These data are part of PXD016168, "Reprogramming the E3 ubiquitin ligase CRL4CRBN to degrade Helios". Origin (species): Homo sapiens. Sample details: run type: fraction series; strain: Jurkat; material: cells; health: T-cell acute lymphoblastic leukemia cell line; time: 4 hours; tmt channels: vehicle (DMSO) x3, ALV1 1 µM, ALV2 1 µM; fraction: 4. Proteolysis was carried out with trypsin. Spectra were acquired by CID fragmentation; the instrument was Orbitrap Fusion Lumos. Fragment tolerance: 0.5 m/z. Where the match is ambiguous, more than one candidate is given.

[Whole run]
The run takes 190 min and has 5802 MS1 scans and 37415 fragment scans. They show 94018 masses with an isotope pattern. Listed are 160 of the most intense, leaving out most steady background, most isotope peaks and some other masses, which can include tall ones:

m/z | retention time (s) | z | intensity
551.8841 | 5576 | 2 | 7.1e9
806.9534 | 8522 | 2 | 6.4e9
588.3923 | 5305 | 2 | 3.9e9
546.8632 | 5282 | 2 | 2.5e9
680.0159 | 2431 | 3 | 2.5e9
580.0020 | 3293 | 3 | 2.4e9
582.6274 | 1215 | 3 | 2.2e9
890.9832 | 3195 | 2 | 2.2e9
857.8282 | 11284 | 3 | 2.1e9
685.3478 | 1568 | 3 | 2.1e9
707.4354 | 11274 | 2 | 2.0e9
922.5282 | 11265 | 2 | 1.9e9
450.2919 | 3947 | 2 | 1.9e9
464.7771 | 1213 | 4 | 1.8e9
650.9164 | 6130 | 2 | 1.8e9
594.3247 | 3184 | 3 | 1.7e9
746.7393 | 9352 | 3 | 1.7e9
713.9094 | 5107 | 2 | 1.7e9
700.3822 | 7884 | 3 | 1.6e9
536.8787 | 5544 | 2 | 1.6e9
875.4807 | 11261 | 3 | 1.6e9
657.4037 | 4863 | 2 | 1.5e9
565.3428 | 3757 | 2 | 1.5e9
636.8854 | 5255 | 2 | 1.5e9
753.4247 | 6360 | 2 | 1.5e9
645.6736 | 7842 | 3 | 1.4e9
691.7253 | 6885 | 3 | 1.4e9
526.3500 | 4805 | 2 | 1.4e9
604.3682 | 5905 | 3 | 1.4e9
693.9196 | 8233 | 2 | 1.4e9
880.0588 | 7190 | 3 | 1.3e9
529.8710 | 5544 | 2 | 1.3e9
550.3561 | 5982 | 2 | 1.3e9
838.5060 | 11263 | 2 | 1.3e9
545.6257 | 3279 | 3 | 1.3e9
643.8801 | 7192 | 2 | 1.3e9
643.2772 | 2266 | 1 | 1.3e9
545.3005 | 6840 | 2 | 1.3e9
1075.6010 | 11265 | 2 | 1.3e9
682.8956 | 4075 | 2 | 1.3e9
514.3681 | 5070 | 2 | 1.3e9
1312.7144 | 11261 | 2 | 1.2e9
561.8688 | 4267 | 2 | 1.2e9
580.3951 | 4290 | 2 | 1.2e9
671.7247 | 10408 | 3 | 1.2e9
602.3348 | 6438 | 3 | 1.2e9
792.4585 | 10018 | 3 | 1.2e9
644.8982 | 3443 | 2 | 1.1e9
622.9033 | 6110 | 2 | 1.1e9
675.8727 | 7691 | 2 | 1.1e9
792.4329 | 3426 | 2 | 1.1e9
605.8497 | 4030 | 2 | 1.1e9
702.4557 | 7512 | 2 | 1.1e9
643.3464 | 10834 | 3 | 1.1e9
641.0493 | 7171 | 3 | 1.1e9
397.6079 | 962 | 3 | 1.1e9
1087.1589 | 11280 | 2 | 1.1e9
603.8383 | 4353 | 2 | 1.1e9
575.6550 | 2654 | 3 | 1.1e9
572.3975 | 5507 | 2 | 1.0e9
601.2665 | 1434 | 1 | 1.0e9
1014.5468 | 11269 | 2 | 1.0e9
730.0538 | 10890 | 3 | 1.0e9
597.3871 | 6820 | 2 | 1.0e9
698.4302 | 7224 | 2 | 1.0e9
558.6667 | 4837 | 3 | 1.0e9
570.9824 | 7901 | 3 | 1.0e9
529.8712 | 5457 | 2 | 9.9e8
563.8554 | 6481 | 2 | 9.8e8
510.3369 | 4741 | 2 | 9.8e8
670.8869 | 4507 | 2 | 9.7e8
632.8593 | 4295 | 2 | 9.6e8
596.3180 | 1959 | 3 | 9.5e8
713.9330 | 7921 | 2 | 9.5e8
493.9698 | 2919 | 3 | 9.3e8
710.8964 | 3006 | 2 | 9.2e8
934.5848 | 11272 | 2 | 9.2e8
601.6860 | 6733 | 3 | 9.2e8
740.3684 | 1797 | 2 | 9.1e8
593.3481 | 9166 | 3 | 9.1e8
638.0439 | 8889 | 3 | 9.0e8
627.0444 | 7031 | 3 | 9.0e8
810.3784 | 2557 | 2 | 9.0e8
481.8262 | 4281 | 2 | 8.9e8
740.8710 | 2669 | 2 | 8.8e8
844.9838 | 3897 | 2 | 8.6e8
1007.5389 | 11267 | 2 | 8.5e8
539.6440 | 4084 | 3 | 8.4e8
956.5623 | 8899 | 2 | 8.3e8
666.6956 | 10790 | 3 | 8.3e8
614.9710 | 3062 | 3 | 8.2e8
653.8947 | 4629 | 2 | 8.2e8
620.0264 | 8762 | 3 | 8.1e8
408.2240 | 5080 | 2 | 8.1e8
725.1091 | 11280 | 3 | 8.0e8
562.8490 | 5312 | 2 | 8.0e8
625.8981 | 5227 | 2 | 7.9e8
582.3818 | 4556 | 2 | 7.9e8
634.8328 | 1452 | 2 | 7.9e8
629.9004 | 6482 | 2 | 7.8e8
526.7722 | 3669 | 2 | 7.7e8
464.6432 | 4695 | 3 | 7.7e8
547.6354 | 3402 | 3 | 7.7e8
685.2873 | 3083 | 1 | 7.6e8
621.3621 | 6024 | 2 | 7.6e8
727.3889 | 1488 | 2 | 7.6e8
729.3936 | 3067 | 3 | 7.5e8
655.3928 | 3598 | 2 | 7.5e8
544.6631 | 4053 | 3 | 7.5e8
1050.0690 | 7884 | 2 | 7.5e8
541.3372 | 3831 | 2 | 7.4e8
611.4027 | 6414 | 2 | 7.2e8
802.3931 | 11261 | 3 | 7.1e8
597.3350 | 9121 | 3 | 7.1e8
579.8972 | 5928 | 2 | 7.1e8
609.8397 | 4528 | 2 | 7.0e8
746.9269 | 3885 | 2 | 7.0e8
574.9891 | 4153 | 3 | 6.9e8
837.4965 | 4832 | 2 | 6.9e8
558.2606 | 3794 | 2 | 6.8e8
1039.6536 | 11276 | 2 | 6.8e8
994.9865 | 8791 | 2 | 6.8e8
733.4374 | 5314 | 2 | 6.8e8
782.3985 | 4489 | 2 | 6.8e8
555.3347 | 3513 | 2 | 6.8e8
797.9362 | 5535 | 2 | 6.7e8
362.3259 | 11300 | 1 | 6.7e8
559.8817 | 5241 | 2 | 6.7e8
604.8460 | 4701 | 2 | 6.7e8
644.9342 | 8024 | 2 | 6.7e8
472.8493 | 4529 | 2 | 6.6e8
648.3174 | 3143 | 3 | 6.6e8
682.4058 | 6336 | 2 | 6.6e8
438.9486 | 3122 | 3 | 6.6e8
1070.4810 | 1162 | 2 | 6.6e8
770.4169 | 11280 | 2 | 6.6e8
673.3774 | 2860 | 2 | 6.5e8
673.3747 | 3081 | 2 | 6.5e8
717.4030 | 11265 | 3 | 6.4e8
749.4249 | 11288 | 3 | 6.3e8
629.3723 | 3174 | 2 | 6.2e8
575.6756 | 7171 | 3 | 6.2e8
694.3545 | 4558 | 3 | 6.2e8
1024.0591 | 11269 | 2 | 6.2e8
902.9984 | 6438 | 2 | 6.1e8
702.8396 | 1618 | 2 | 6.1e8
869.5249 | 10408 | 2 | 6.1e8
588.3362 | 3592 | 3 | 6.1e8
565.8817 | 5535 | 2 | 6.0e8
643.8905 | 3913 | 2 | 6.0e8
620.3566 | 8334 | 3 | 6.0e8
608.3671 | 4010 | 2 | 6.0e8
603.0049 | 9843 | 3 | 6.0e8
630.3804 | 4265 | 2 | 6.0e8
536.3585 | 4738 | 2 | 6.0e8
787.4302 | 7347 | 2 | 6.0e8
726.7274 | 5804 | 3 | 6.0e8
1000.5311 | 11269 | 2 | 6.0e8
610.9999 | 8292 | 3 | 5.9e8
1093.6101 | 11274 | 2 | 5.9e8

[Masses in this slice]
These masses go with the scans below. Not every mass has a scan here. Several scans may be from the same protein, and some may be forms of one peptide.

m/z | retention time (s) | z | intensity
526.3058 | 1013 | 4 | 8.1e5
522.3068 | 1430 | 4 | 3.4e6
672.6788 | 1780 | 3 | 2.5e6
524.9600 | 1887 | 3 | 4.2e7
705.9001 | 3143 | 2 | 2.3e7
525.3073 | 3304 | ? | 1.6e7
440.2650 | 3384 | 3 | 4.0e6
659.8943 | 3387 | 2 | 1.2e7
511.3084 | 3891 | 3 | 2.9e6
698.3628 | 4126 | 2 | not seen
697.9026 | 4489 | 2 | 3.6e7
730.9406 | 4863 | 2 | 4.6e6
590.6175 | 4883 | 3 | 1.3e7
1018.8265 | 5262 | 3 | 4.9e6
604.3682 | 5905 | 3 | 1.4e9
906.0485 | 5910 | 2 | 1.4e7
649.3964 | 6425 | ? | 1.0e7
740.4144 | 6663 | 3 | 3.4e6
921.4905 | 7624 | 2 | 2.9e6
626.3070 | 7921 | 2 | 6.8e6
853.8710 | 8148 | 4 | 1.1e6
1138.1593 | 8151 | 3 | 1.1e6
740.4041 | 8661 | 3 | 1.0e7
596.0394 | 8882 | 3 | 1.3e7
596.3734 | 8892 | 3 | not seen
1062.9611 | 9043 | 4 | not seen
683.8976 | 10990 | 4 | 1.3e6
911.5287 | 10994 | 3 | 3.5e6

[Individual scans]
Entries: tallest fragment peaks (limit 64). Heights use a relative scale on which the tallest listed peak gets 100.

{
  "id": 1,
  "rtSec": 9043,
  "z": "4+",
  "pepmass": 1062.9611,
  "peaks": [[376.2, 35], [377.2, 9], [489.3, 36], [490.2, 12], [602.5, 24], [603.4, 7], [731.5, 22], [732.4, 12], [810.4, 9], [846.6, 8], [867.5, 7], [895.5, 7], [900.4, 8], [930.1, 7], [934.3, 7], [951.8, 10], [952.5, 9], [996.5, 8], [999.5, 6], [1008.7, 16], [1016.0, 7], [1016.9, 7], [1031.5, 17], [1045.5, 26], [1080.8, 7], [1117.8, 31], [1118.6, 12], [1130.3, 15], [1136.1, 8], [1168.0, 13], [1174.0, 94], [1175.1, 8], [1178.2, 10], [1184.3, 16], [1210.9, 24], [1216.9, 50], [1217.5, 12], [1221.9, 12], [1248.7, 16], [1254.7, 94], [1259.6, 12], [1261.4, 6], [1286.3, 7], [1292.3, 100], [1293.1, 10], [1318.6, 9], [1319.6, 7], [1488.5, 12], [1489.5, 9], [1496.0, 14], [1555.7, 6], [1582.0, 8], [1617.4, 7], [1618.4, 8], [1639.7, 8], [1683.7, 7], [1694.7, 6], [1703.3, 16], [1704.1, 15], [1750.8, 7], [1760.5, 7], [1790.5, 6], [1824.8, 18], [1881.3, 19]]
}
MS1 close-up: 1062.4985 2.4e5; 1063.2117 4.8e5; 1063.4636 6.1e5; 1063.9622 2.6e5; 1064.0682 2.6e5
Leading candidate: (tmt)-MES(ph)EGGADDSAEEGDLLDDDDNEDRGDDQLELIK(tmt)
Estimated confidence: fair, 80%
Alternatives: (tmt)-MESEGGADDS(ph)AEEGDLLDDDDNEDRGDDQLELIK(tmt), speculative, 10%
Protein: Heterogeneous nuclear ribonucleoproteins C1/C2 (HNRNPC, P07910)
Assignments (first sequence):
ion	m/z
y1	376.2
y1 iso1	377.2
y2	489.3
y3	602.5
y3 iso1	603.4
y4	731.5
y4 iso1	732.4
b15 2+	895.5
b6	900.4
b16 2+	951.8
b17-H2O 2+	999.5
b17 2+	1008.7
y17 2+	1117.8
y18 2+	1174.0
y9	1259.6
b11-H3PO4	1261.4
b12	1488.5
b12 iso1	1489.5
b25 2+	1496.0
b27 2+ or y26 2+	1582.0
b13	1617.4
b13 iso1	1618.4
y27 2+	1639.7
b29 2+	1703.3
b30-H2O 2+	1750.8

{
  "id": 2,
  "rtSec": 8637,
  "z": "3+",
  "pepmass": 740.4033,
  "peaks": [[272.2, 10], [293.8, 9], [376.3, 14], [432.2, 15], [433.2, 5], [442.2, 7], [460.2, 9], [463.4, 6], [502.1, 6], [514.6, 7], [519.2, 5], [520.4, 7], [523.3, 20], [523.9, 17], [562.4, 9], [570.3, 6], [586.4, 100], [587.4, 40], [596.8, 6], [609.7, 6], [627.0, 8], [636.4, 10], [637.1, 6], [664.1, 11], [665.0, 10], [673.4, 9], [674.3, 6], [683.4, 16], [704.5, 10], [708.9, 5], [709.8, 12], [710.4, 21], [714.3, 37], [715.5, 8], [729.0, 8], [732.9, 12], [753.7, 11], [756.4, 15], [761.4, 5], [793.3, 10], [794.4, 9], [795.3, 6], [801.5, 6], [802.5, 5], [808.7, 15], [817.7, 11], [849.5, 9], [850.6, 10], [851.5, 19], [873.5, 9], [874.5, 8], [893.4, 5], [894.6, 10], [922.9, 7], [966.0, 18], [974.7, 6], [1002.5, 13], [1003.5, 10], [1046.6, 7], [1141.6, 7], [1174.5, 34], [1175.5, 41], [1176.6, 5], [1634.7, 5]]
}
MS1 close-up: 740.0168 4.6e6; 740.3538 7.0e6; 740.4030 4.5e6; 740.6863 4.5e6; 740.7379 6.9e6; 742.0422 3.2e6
Leading candidate: (tmt)-NTDLSLEGDPFSQPIK(tmt)
Estimated confidence: firm, 99%
Alternatives: none
Protein: Isoform 2 of Protein-associating with the carboxyl-terminal domain of ezrin (SCYL3, Q8IZE3-2)
Assignments:
ion	m/z
y3 2+	293.8
y1	376.3
y7 2+	523.3
y3	586.4
y3 iso1	587.4
b10 2+	636.4
b4	673.4
b11 2+	709.8
y4	714.3
y4 iso1	715.5
b12 2+	753.7
y5	801.5
b13 2+	817.7
b6	873.5
b15 2+	922.9
b7	1002.5
b7 iso1	1003.5
b9	1174.5

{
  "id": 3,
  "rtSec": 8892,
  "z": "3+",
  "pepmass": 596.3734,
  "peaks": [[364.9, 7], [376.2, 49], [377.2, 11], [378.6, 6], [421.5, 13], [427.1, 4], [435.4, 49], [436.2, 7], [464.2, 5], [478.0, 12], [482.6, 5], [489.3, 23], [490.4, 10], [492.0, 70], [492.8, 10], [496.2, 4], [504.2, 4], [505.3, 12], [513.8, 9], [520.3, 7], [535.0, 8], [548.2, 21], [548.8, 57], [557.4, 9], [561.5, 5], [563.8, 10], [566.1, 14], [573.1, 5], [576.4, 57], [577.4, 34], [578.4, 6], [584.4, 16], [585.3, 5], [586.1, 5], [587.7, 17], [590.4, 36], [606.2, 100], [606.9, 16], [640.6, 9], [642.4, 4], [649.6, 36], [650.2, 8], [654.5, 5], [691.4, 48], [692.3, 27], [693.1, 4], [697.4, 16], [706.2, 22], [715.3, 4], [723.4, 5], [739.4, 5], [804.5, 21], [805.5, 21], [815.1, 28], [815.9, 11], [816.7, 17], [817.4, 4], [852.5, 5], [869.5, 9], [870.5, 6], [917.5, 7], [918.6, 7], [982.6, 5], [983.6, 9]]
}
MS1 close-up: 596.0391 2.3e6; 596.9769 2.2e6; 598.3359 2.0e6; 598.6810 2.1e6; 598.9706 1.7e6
Leading candidate: (tmt)-RPC(cam)ILILDSLK(tmt) via the M+1 peak
Estimated confidence: firm, 99%
Alternatives: none
Protein: Sentrin-specific protease 7 (SENP7, Q9BQF6)
Assignments:
ion	m/z
y1	376.2
y1 iso1	377.2
b5 2+	435.4
y2	489.3
y2 iso1	490.4
b6 2+	492.0
b7 2+	548.8
y3	576.4
b8 2+	606.2
b9-H2O 2+	640.6
b9 2+	649.6
y4	691.4
y4 iso1	692.3
b10 2+	706.2
b4-NH3	739.4
y5	804.5
b5	869.5
b5 iso1	870.5
y6	917.5
b6	982.6

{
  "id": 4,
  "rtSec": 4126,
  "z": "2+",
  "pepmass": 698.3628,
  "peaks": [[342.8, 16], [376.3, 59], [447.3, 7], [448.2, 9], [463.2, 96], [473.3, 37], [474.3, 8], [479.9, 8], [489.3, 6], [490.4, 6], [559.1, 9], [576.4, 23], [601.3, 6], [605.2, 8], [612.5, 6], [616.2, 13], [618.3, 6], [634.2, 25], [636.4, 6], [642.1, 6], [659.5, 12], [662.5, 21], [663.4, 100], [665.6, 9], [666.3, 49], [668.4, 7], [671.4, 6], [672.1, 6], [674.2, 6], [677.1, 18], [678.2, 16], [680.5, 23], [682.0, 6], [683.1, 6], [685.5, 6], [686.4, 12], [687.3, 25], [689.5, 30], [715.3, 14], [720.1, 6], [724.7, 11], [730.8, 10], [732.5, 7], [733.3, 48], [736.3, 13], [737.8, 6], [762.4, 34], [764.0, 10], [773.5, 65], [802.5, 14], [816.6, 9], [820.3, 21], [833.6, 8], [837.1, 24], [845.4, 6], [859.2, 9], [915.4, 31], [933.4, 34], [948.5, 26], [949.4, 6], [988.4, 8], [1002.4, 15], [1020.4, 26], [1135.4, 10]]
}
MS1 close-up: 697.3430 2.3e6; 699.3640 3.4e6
Leading candidate: SC(cam)AEWVSLSK(tmt)
Estimated confidence: firm, 99%
Alternatives: none
Protein: ATP synthase peripheral stalk subunit d, mitochondrial (ATP5PD, O75947)
Assignments:
ion	m/z
y1	376.3
b4	448.2
y2	463.2
y3	576.4
b5-H2O	616.2
b5	634.2
y4	663.4
parent-H2O 2+	689.5
b6-H2O	715.3
b6	733.3
y5	762.4
b7	820.3
b8-H2O	915.4
b8	933.4
y6	948.5
y6 iso1	949.4
b9-H2O	1002.4
b9	1020.4

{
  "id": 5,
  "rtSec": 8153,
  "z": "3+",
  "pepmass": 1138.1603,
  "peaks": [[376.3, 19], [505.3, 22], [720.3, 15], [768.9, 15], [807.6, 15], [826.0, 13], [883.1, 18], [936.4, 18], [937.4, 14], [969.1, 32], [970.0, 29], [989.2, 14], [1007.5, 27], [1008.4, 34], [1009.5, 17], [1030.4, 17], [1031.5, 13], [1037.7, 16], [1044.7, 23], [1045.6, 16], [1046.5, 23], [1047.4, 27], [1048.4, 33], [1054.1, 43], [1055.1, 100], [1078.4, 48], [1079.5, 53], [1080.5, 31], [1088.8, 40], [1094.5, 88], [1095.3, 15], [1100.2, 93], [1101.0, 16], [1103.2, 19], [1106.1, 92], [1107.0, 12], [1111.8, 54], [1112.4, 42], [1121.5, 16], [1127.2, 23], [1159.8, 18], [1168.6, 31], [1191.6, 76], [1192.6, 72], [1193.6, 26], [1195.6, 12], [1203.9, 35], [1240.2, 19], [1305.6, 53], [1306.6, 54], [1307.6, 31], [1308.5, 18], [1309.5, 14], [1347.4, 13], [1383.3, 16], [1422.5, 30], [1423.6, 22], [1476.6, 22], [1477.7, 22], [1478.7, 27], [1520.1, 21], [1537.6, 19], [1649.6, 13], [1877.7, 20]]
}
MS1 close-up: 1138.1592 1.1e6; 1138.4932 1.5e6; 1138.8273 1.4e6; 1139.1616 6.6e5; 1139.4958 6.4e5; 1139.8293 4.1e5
Leading candidate: (tmt)-VEMMSEAALNGNGDDLNNYDS(ph)DDQEK(tmt)
Estimated confidence: good, 90%
Alternatives: none
Protein: CAP-Gly domain-containing linker protein 1 (CLIP1, P30622)
Assignments:
ion	m/z
y1	376.3
y2	505.3
b4	720.3
y10 2+	768.9
b6	936.4
b6 iso1	937.4
y14 2+	969.1
b7	1007.5
y6	1030.4
y6 iso1	1031.5
y7-H3PO4	1047.4
y16 2+	1054.1
b8	1078.4
y17 2+	1111.8
b9	1191.6
y19 2+	1203.9
b10	1305.6
b10 iso1	1306.6
y8	1308.5
y8 iso1	1309.5
y22 2+	1347.4
y9	1422.5
y9 iso1	1423.6
b12	1476.6
b12 iso1	1477.7
y11	1649.6

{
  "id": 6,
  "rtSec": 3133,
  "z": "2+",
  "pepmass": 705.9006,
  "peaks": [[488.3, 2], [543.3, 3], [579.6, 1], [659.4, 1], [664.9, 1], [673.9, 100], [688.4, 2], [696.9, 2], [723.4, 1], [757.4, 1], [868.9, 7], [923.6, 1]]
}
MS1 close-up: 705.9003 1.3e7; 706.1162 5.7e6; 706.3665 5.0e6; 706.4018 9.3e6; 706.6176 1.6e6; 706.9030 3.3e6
Leading candidate: (tmt)-EESISLM(ox)K(tmt)
Estimated confidence: good, 90%
Alternatives: none
Protein: Structural maintenance of chromosomes protein 3 (SMC3, Q9UQE7)
Assignments: none made

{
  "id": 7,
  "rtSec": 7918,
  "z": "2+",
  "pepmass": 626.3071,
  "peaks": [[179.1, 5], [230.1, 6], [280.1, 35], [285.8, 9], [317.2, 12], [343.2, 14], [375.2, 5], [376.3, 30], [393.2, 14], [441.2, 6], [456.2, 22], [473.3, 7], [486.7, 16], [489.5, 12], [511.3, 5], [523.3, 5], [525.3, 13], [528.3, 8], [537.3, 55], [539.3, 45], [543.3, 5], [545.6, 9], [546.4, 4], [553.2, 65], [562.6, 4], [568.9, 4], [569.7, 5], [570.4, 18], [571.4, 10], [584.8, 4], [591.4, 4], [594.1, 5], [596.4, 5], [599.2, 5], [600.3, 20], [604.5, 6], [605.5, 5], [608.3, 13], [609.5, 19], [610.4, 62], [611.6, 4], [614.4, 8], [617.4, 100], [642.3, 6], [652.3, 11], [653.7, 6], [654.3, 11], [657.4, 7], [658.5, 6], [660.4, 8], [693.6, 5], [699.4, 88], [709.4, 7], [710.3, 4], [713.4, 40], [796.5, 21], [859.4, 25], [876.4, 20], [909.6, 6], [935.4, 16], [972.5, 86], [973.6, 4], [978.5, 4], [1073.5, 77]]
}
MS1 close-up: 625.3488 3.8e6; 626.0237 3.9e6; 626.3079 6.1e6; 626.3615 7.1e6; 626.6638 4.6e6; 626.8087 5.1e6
Leading candidate: (tmt)-SPWVC(cam)LTC(cam)
Estimated confidence: firm, 99%
Alternatives: none
Protein: Ubiquitin carboxyl-terminal hydrolase 3 (USP3, Q9Y6I4)
Assignments:
ion	m/z
y1	179.1
y2	280.1
b1	317.2
y3-H2O	375.2
y3	393.2
y4	553.2
b3	600.3
parent-H2O 2+	617.4
y5	652.3
b4	699.4
b5	859.4
y7	935.4
b6	972.5
b6 iso1	973.6
b7	1073.5

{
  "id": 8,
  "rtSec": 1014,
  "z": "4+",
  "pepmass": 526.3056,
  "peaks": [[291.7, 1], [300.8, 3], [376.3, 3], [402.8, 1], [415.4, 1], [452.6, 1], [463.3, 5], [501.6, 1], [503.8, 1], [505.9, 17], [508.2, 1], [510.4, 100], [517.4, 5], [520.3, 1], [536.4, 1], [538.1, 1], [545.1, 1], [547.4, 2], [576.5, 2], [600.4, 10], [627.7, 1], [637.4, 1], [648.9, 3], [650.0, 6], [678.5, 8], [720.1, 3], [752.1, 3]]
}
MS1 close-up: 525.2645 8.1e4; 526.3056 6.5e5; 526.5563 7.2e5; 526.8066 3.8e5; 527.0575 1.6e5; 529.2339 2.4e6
Leading candidate: (tmt)-K(tmt)LEGGQQVGM(ox)HSK(tmt)
Estimated confidence: firm, 99%
Alternatives: none
Protein: Serine/threonine-protein kinase Nek9 (NEK9, Q8TD19)
Assignments:
ion	m/z
y3 2+	300.8
y1	376.3
y2	463.3
y12 3+	505.9
b12 3+	576.5
y3 or b7 2+	600.4
b8 2+	650.0
b9 2+	678.5
b10 2+	752.1

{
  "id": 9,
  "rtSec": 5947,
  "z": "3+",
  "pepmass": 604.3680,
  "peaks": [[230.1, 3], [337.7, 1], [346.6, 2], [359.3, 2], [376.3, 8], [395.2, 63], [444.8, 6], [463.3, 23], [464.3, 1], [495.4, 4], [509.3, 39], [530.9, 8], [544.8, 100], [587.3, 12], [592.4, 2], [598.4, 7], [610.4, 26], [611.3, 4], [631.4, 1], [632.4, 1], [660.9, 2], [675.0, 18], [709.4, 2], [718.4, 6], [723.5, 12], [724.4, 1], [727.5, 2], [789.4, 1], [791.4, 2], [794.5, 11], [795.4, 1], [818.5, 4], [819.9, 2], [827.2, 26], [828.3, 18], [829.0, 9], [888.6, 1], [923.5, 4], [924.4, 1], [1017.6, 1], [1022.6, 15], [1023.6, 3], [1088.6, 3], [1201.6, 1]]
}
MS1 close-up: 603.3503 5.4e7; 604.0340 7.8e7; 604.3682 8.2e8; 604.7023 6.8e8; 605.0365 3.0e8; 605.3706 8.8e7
Leading candidate: (tmt)-K(tmt)SDVEAIFSK(tmt)
Estimated confidence: firm, 99%
Alternatives: none
Protein: Heterogeneous nuclear ribonucleoproteins C1/C2 (HNRNPC, P07910) (or a close relative)
Assignments:
ion	m/z
y1-NH3	359.3
y1	376.3
b3 2+	395.2
b4 2+	444.8
y2	463.3
y2 iso1	464.3
b5 2+	509.3
b6 2+	544.8
b1	587.3
parent-H2O 3+	598.4
y3	610.4
y3 iso1	611.3
b8 2+	675.0
b9-H2O 2+	709.4
b9 2+	718.4
y4	723.5
y4 iso1	724.4
b3	789.4
y5	794.5
y5 iso1	795.4
y6	923.5
y6 iso1	924.4
b5	1017.6
y7	1022.6
y7 iso1	1023.6
b6	1088.6
b7	1201.6

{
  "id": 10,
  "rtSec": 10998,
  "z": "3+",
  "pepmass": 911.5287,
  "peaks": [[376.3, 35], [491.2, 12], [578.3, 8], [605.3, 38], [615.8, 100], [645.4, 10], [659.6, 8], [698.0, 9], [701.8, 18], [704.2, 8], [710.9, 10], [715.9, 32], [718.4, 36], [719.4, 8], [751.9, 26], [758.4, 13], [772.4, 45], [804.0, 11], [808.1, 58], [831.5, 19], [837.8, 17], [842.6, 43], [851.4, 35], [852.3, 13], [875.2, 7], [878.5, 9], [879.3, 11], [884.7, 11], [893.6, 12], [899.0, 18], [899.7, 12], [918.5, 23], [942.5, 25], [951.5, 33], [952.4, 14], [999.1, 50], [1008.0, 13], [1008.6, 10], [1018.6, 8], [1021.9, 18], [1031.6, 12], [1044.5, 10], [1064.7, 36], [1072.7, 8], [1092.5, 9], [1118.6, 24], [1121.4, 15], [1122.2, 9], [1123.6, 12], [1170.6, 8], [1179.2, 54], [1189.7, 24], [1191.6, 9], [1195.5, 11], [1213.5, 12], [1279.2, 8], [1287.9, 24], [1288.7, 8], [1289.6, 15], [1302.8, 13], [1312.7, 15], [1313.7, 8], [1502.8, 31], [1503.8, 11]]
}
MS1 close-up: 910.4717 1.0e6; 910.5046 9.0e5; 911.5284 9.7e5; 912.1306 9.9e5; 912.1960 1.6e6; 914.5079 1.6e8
Leading candidate: (tmt)-QESSK(tmt)PDSLLASISLLNDK(tmt)
Estimated confidence: firm, 99%
Alternatives: none
Protein: Zinc finger protein 518A (ZNF518A, Q6AHZ1)
Assignments:
ion	m/z
y1	376.3
y2	491.2
y3	605.3
b7 2+	615.8
b8 2+	659.6
b9 2+	715.9
y4	718.4
y4 iso1	719.4
y12 2+	751.9
b10 2+	772.4
b11 2+	808.1
y5	831.5
b12-H2O 2+	842.6
b12 2+	851.4
b13-H2O 2+	899.0
y6	918.5
b14-H2O 2+	942.5
b14 2+	951.5
b15-H2O 2+	999.1
b15 2+	1008.0
b5	1018.6
y7	1031.6
b16 2+	1064.7
y8	1118.6
y17 2+	1123.6
b18 2+	1179.2
y9	1189.7
y10	1302.8
y12	1502.8
y12 iso1	1503.8

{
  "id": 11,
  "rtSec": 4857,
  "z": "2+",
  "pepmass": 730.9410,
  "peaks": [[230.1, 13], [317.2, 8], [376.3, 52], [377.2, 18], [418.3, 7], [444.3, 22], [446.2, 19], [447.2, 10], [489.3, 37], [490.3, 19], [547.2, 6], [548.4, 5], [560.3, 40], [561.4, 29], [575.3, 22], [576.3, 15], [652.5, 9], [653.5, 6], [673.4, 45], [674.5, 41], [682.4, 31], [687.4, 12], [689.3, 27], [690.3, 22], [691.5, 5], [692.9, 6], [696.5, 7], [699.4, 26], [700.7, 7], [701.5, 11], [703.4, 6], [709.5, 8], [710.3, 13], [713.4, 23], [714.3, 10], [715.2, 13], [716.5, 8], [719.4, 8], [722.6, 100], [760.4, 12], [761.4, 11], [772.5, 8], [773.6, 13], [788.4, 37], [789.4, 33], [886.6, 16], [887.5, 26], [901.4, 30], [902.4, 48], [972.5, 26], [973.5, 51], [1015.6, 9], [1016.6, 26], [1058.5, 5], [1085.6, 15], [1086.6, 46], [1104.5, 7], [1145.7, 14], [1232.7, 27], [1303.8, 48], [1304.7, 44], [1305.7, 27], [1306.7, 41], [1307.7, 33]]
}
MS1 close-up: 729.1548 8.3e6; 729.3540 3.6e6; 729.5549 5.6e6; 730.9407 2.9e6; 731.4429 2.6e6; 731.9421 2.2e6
Leading candidate: (tmt)-SEENVLALK(tmt)
Estimated confidence: firm, 99%
Alternatives: none
Protein: HMG domain-containing protein 3 (HMGXB3, Q12766)
Assignments:
ion	m/z
b1	317.2
y1	376.3
y1 iso1	377.2
a2	418.3
y6 2+	444.3
b2	446.2
y2	489.3
a3	547.2
y3	560.3
b3	575.3
y4	673.4
b4	689.3
a5	760.4
y5	772.5
b5	788.4
y6	886.6
b6	901.4
b7	972.5
y7	1015.6
b8	1085.6

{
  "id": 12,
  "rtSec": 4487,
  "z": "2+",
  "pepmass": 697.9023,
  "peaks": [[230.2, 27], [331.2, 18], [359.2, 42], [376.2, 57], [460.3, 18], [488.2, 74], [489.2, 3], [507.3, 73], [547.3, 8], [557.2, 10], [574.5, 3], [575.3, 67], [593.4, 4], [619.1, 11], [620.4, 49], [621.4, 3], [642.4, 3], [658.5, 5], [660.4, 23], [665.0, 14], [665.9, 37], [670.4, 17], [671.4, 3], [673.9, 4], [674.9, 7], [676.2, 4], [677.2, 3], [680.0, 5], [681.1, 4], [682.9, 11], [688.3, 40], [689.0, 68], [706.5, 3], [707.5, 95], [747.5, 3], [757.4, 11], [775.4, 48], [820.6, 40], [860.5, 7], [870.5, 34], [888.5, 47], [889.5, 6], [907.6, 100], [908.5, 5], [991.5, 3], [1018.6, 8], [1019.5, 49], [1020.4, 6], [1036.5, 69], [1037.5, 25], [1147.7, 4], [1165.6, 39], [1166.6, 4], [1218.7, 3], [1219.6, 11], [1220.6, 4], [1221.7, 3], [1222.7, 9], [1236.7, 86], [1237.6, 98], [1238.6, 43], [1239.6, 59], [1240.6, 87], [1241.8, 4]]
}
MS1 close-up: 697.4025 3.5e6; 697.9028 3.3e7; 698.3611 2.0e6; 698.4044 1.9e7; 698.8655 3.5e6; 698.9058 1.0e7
Leading candidate: (tmt)-EESISLMK(tmt)
Estimated confidence: firm, 99%
Alternatives: none
Protein: Structural maintenance of chromosomes protein 3 (SMC3, Q9UQE7)
Assignments:
ion	m/z
a1	331.2
b1	359.2
y1	376.2
a2	460.3
b2	488.2
y2	507.3
a3	547.3
b3-H2O	557.2
b3	575.3
y3	620.4
y3 iso1	621.4
a4	660.4
b4-H2O	670.4
b4	688.3
parent-H2O 2+	689.0
y4	707.5
a5	747.5
b5-H2O	757.4
b5	775.4
y5	820.6
a6	860.5
b6-H2O	870.5
b6	888.5
y6	907.6
y6 iso1	908.5
a7	991.5
y7-H2O	1018.6
b7	1019.5
b7 iso1	1020.4
y7	1036.5
y7 iso1	1037.5

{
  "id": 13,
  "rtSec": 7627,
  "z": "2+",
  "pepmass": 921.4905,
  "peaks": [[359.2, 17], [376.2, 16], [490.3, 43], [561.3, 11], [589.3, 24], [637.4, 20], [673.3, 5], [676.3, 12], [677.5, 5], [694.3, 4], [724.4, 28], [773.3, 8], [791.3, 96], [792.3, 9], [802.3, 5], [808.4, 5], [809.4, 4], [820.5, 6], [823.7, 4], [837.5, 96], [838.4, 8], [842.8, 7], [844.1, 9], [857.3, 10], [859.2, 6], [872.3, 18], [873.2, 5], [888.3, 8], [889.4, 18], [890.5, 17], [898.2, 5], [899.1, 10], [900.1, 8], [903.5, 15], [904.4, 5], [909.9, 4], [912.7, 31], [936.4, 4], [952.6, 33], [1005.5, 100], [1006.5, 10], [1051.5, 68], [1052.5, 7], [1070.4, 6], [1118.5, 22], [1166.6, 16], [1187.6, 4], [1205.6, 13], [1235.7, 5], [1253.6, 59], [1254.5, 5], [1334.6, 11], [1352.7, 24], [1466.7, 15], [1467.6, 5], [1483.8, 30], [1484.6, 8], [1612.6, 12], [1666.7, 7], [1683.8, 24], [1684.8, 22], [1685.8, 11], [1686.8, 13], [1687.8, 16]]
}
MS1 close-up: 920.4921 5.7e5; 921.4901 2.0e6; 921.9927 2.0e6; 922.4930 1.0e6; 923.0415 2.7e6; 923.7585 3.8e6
Leading candidate: (tmt)-EMVSDVDLSFNK(tmt)
Estimated confidence: firm, 99%
Alternatives: none
Protein: Leucine-rich repeat-containing protein 40 (LRRC40, Q9H9A6)
Assignments:
ion	m/z
b1	359.2
y1	376.2
y2	490.3
a3	561.3
b3	589.3
y3	637.4
b4	676.3
b4 iso1	677.5
y4	724.4
b5-H2O	773.3
b5	791.3
b5 iso1	792.3
y5-NH3	820.5
y5	837.5
y5 iso1	838.4
b6-H2O	872.3
b6-H2O iso1	873.2
b6	890.5
parent-H2O 2+	912.7
y6	952.6
b7	1005.5
b7 iso1	1006.5
y7	1051.5
y7 iso1	1052.5
b8	1118.5
y8	1166.6
b9-H2O	1187.6
b9	1205.6
y9-H2O	1235.7
y9	1253.6
y9 iso1	1254.5
b10-H2O	1334.6
y10	1352.7
b11	1466.7
b11 iso1	1467.6
y11	1483.8
y11 iso1	1484.6

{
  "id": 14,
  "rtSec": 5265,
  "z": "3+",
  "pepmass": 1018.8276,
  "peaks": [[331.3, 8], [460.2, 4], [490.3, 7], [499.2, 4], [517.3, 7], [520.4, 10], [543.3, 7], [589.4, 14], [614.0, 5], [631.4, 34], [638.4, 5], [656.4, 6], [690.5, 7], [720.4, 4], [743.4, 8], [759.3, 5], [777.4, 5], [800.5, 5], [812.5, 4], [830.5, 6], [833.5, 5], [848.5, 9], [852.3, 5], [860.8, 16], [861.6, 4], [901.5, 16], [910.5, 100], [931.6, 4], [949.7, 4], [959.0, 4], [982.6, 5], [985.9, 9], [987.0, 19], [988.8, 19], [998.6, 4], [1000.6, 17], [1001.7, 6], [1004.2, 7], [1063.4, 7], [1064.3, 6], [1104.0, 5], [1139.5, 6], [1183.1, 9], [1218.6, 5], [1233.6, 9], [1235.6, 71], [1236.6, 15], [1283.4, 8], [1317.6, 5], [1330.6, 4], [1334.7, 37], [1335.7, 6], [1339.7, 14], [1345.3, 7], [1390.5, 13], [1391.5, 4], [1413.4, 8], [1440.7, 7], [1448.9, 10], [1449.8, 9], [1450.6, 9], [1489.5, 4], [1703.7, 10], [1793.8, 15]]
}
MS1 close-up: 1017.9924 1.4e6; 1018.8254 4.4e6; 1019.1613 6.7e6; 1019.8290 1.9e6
Leading candidate: (tmt)-FLVTSATNGDVPC(cam)SDTTGIQEDADRR
Estimated confidence: firm, 99%
Alternatives: none
Protein: Kinase D-interacting substrate of 220 kDa (KIDINS220, Q9ULH0)
Assignments:
ion	m/z
y2	331.3
b2	490.3
y4-H2O	499.2
y4	517.3
b3	589.4
y11 2+	631.4
b4	690.5
y6-H2O	743.4
b5	777.4
y14 2+	812.5
b6-H2O	830.5
b6	848.5
y15 2+	860.8
y16-H2O 2+	901.5
y16 2+	910.5
b7-H2O	931.6
y17-H2O 2+	959.0
b17 2+	998.6
y20 2+	1104.0
y21 2+	1139.5
y22 2+	1183.1
b10-NH3	1218.6
y23 2+	1233.6
b10	1235.6
b10 iso1	1236.6
b11-NH3	1317.6
y25-H2O 2+	1330.6
b11	1334.7
b11 iso1	1335.7
y25 2+	1339.7
b25 2+	1440.7
y15-NH3	1703.7
b15	1793.8

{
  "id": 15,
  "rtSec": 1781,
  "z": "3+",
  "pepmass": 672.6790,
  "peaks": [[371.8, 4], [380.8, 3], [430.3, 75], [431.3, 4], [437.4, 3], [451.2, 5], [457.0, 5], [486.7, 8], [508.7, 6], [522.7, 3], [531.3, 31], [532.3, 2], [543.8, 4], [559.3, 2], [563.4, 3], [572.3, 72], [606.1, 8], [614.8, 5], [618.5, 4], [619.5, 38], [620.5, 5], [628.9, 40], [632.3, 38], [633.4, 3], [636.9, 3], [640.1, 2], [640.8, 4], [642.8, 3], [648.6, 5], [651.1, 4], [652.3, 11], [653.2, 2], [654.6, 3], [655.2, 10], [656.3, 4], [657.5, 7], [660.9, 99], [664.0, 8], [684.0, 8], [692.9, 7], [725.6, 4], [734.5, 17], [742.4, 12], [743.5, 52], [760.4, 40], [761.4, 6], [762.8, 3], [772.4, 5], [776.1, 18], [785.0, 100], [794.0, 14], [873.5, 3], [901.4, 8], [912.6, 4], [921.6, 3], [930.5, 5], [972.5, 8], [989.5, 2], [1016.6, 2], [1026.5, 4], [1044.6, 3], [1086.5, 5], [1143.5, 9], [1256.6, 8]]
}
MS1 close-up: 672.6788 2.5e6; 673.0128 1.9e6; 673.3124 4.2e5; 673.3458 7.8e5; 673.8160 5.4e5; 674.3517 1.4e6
Leading candidate: (tmt)-VQAEDEANGLQTTPASR
Estimated confidence: firm, 99%
Alternatives: none
Protein: CAP-Gly domain-containing linker protein 1 (CLIP1, P30622)
Assignments:
ion	m/z
y4	430.3
y4 iso1	431.3
y8 2+	437.4
y10 2+	522.7
y5	531.3
y5 iso1	532.3
b8 2+	543.8
b9 2+	572.3
b10 2+	628.9
y6	632.3
y6 iso1	633.4
b4	657.5
b11-H2O 2+	684.0
b11 2+	692.9
b12-H2O 2+	734.5
y7-H2O	742.4
b12 2+	743.5
y7	760.4
y7 iso1	761.4
b5	772.4
b13-H2O 2+	785.0
b13 2+	794.0
y8	873.5
b6	901.4
b16 2+	921.6
y9	930.5
b7	972.5
y10	1044.6
b8	1086.5
b9	1143.5
b10	1256.6

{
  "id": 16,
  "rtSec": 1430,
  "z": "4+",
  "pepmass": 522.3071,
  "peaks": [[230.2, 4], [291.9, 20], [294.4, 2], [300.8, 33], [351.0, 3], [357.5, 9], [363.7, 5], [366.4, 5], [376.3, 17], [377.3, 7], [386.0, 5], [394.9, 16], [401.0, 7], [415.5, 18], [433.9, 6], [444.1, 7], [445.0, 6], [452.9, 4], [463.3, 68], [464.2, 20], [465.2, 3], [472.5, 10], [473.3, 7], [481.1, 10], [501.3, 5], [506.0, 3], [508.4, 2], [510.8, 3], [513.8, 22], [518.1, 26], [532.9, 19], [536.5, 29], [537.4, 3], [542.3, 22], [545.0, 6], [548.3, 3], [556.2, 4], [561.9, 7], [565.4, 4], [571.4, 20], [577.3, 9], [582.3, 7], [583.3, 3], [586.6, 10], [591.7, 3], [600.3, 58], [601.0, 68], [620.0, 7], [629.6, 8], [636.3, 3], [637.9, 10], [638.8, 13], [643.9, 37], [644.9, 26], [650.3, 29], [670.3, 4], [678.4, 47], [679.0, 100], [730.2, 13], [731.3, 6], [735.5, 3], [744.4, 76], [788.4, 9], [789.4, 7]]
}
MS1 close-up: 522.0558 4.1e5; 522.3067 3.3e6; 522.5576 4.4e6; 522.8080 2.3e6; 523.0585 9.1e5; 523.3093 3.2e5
Compared with scan 8, the neutral mass is about 15.99 Da lighter. The peaks in common include that scan's b8 2+, b9 2+, y1, y2 and y3 2+. Moved by the same mass, divided by the ion's charge: that scan's b10 2+ to 744.4.
Leading candidate: (tmt)-K(tmt)LEGGQQVGMHSK(tmt)
Estimated confidence: firm, 99%
Alternatives: none
Protein: Serine/threonine-protein kinase Nek9 (NEK9, Q8TD19)
Assignments:
ion	m/z
y3 2+	300.8
y1	376.3
b3 2+	415.5
y2	463.3
y2 iso1	464.2
b5 2+	472.5
y7 2+	508.4
parent-H2O 4+	518.1
b6 2+	536.5
b11 3+	542.3
y3	600.3
y9 2+	601.0
y10 2+	629.6
b8 2+	650.3
b9 2+	678.4
b10 2+	744.4
y5	788.4

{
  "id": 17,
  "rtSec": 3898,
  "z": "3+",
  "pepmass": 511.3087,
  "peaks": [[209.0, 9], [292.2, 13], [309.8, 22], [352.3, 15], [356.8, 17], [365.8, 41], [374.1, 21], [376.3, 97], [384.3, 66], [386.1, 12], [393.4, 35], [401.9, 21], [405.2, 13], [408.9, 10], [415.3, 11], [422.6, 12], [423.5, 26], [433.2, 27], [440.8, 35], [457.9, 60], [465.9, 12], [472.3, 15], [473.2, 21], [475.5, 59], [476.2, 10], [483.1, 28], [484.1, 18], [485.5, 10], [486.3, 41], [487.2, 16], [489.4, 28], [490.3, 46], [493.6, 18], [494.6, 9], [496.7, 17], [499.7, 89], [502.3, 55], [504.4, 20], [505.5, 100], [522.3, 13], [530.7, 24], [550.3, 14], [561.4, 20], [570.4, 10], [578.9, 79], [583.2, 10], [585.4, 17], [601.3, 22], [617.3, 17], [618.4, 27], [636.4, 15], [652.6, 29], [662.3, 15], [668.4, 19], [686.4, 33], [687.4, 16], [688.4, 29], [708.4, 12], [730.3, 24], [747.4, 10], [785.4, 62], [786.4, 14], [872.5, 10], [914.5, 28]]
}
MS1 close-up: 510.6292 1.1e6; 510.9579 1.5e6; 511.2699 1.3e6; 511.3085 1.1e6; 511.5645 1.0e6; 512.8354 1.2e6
Leading candidate: (tmt)-ELLTVENQK(tmt)
Estimated confidence: firm, 99%
Alternatives: none
Protein: CAP-Gly domain-containing linker protein 1 (CLIP1, P30622)
Assignments:
ion	m/z
y3 2+	309.8
y4 2+	374.1
y1	376.3
b5-H2O 2+	384.3
b5 2+	393.4
b6 2+	457.9
b2	472.3
y2-H2O	486.3
y2-H2O iso1	487.2
y2	504.4
parent-H2O 3+	505.5
y7 2+	530.7
b8 2+	578.9
b3	585.4
y3-NH3	601.3
y3	618.4
b4-H2O	668.4
b4	686.4
b4 iso1	687.4
y4	747.4
b5	785.4
b5 iso1	786.4
b6	914.5

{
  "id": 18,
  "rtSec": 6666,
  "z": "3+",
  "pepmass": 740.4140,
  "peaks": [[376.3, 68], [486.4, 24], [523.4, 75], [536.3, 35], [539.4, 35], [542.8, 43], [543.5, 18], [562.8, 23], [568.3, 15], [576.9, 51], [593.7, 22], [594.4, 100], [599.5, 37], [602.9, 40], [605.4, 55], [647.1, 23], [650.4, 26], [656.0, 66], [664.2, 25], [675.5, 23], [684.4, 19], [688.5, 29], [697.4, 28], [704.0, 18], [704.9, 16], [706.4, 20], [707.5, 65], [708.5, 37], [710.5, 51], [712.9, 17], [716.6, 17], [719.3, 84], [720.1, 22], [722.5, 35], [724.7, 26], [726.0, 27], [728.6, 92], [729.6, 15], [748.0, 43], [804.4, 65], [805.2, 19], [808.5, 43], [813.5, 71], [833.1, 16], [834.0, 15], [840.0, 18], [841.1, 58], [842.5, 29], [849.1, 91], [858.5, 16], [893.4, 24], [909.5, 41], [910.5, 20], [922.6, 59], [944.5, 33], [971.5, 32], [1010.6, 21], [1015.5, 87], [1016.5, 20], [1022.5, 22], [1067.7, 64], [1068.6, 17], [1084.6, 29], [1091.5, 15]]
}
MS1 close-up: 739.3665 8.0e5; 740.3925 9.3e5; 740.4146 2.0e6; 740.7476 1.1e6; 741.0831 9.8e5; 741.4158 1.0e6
Leading candidate: (tmt)-NVQIEMAHGTTTLAFK(tmt)
Estimated confidence: firm, 99%
Alternatives: none
Protein: Proteasome subunit beta type-8 (PSMB8, P28062)
Assignments:
ion	m/z
y1	376.3
y2	523.4
a3	543.5
b8 2+	576.9
y3	594.4
y9 2+	602.9
b9 2+	605.4
b10 2+	656.0
b4	684.4
b11-H2O 2+	697.4
y11 2+	704.0
b11 2+	706.4
y4	707.5
y4 iso1	708.5
y5	808.5
b5 or b13 2+	813.5
b14-H2O 2+	840.0
b14 2+	849.1
y6	909.5
y6 iso1	910.5
b15 2+	922.6
b6	944.5
y7	1010.6
b7	1015.5
b7 iso1	1016.5
y8	1067.7
y8 iso1	1068.6

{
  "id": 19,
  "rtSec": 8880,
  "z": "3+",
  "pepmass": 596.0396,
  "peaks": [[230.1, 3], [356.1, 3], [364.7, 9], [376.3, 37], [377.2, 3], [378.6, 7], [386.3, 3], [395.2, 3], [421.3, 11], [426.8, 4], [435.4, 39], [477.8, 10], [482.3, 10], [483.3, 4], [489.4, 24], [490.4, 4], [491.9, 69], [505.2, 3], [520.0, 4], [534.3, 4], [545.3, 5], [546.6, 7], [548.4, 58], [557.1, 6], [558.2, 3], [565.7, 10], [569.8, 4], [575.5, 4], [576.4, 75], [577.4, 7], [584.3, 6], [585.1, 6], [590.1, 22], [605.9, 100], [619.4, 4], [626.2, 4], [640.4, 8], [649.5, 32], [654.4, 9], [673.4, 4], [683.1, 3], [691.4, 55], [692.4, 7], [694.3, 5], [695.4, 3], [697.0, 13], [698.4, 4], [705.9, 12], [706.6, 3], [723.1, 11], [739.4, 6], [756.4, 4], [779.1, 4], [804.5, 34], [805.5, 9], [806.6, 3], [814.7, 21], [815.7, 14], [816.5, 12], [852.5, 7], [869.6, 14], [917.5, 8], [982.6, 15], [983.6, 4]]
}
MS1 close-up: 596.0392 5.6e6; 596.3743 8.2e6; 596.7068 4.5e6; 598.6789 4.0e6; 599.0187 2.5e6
Leading candidate: (tmt)-RPC(cam)ILILDSLK(tmt)
Estimated confidence: firm, 99%
Alternatives: none
Protein: Sentrin-specific protease 7 (SENP7, Q9BQF6)
Assignments:
ion	m/z
y1	376.3
y1 iso1	377.2
b1	386.3
b5 2+	435.4
y2	489.4
y2 iso1	490.4
b6 2+	491.9
b7 2+	548.4
y3	576.4
y3 iso1	577.4
parent-H2O 3+	590.1
b8 2+	605.9
b9-H2O 2+	640.4
b9 2+	649.5
y4-H2O	673.4
y4	691.4
y4 iso1	692.4
b10-H2O 2+	697.0
b10 2+	705.9
b4-NH3	739.4
b4	756.4
y5	804.5
y5 iso1	805.5
b5-NH3	852.5
b5	869.6
y6	917.5
b6	982.6
b6 iso1	983.6

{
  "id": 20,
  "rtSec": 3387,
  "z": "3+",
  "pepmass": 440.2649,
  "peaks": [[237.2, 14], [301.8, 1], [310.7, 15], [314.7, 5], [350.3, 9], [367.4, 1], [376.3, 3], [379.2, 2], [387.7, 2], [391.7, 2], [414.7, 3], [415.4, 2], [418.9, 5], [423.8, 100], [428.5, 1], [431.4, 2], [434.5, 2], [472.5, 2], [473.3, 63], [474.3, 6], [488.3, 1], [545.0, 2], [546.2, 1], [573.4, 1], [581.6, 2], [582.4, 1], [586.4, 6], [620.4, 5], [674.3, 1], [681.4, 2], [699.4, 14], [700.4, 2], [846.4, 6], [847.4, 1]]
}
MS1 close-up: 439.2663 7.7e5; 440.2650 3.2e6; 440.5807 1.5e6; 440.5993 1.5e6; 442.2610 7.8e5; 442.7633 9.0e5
Leading candidate: (tmt)-ENFLLARAR
Estimated confidence: good, 85%
Alternatives: none
Protein: Transient receptor potential cation channel subfamily M member 4 (TRPM4, Q8TD43)
Assignments:
ion	m/z
y4 2+	237.2
b3 2+	310.7
y6 2+	350.3
y7 2+ or b5 2+	423.8
parent-H2O 3+	434.5
y4	473.3
y4 iso1	474.3
y5	586.4
b3	620.4
y6	699.4
y6 iso1	700.4

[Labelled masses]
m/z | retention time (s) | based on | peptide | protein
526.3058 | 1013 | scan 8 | (tmt)-K(tmt)LEGGQQVGM(ox)HSK(tmt) | NEK9
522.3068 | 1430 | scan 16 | (tmt)-K(tmt)LEGGQQVGMHSK(tmt) | NEK9
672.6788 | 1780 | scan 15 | (tmt)-VQAEDEANGLQTTPASR | CLIP1
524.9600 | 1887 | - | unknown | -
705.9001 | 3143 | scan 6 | (tmt)-EESISLM(ox)K(tmt) | SMC3
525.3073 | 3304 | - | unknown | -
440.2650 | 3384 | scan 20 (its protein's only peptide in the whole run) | (tmt)-ENFLLARAR | TRPM4 (rests on one peptide)
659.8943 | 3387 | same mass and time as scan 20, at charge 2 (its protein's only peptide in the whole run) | (tmt)-ENFLLARAR | TRPM4 (rests on one peptide)
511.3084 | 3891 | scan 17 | (tmt)-ELLTVENQK(tmt) | CLIP1
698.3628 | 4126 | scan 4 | SC(cam)AEWVSLSK(tmt) | ATP5PD
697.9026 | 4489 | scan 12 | (tmt)-EESISLMK(tmt) | SMC3
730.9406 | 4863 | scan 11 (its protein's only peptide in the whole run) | (tmt)-SEENVLALK(tmt) | HMGXB3 (rests on one peptide)
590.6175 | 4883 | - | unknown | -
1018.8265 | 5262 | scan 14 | (tmt)-FLVTSATNGDVPC(cam)SDTTGIQEDADRR | KIDINS220
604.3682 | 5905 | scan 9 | (tmt)-K(tmt)SDVEAIFSK(tmt) | HNRNPC (or a close relative)
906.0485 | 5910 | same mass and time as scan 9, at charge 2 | (tmt)-K(tmt)SDVEAIFSK(tmt) | HNRNPC (or a close relative)
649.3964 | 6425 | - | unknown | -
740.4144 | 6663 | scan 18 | (tmt)-NVQIEMAHGTTTLAFK(tmt) | PSMB8
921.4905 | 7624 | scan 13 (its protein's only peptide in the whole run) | (tmt)-EMVSDVDLSFNK(tmt) | LRRC40 (rests on one peptide)
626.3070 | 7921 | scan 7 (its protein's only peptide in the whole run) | (tmt)-SPWVC(cam)LTC(cam) | USP3 (rests on one peptide)
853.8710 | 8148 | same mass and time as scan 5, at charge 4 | (tmt)-VEMMSEAALNGNGDDLNNYDS(ph)DDQEK(tmt) | CLIP1
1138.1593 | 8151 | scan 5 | (tmt)-VEMMSEAALNGNGDDLNNYDS(ph)DDQEK(tmt) | CLIP1
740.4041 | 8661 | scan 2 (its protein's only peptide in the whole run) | (tmt)-NTDLSLEGDPFSQPIK(tmt) | SCYL3 (rests on one peptide)
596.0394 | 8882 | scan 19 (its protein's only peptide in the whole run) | (tmt)-RPC(cam)ILILDSLK(tmt) | SENP7 (rests on one peptide)
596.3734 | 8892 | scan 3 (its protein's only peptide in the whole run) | (tmt)-RPC(cam)ILILDSLK(tmt) via the M+1 peak | SENP7 (rests on one peptide)
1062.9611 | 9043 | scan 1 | (tmt)-MES(ph)EGGADDSAEEGDLLDDDDNEDRGDDQLELIK(tmt) (site uncertain) | HNRNPC
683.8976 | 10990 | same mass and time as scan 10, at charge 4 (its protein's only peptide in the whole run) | (tmt)-QESSK(tmt)PDSLLASISLLNDK(tmt) | ZNF518A (rests on one peptide)
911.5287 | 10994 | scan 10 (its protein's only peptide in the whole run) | (tmt)-QESSK(tmt)PDSLLASISLLNDK(tmt) | ZNF518A (rests on one peptide)

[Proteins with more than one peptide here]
- Scans 1 and 9: 2 peptides of Heterogeneous nuclear ribonucleoproteins C1/C2 (HNRNPC, P07910). These scans cover residues 30-39 and 251-284 of its 306 residues. 1 of the peptides could also come from a close relative.
- Scans 5, 15 and 17: 3 peptides of CAP-Gly domain-containing linker protein 1 (CLIP1, P30622). These scans cover residues 128-144, 1142-1150 and 1344-1369 of its 1438 residues.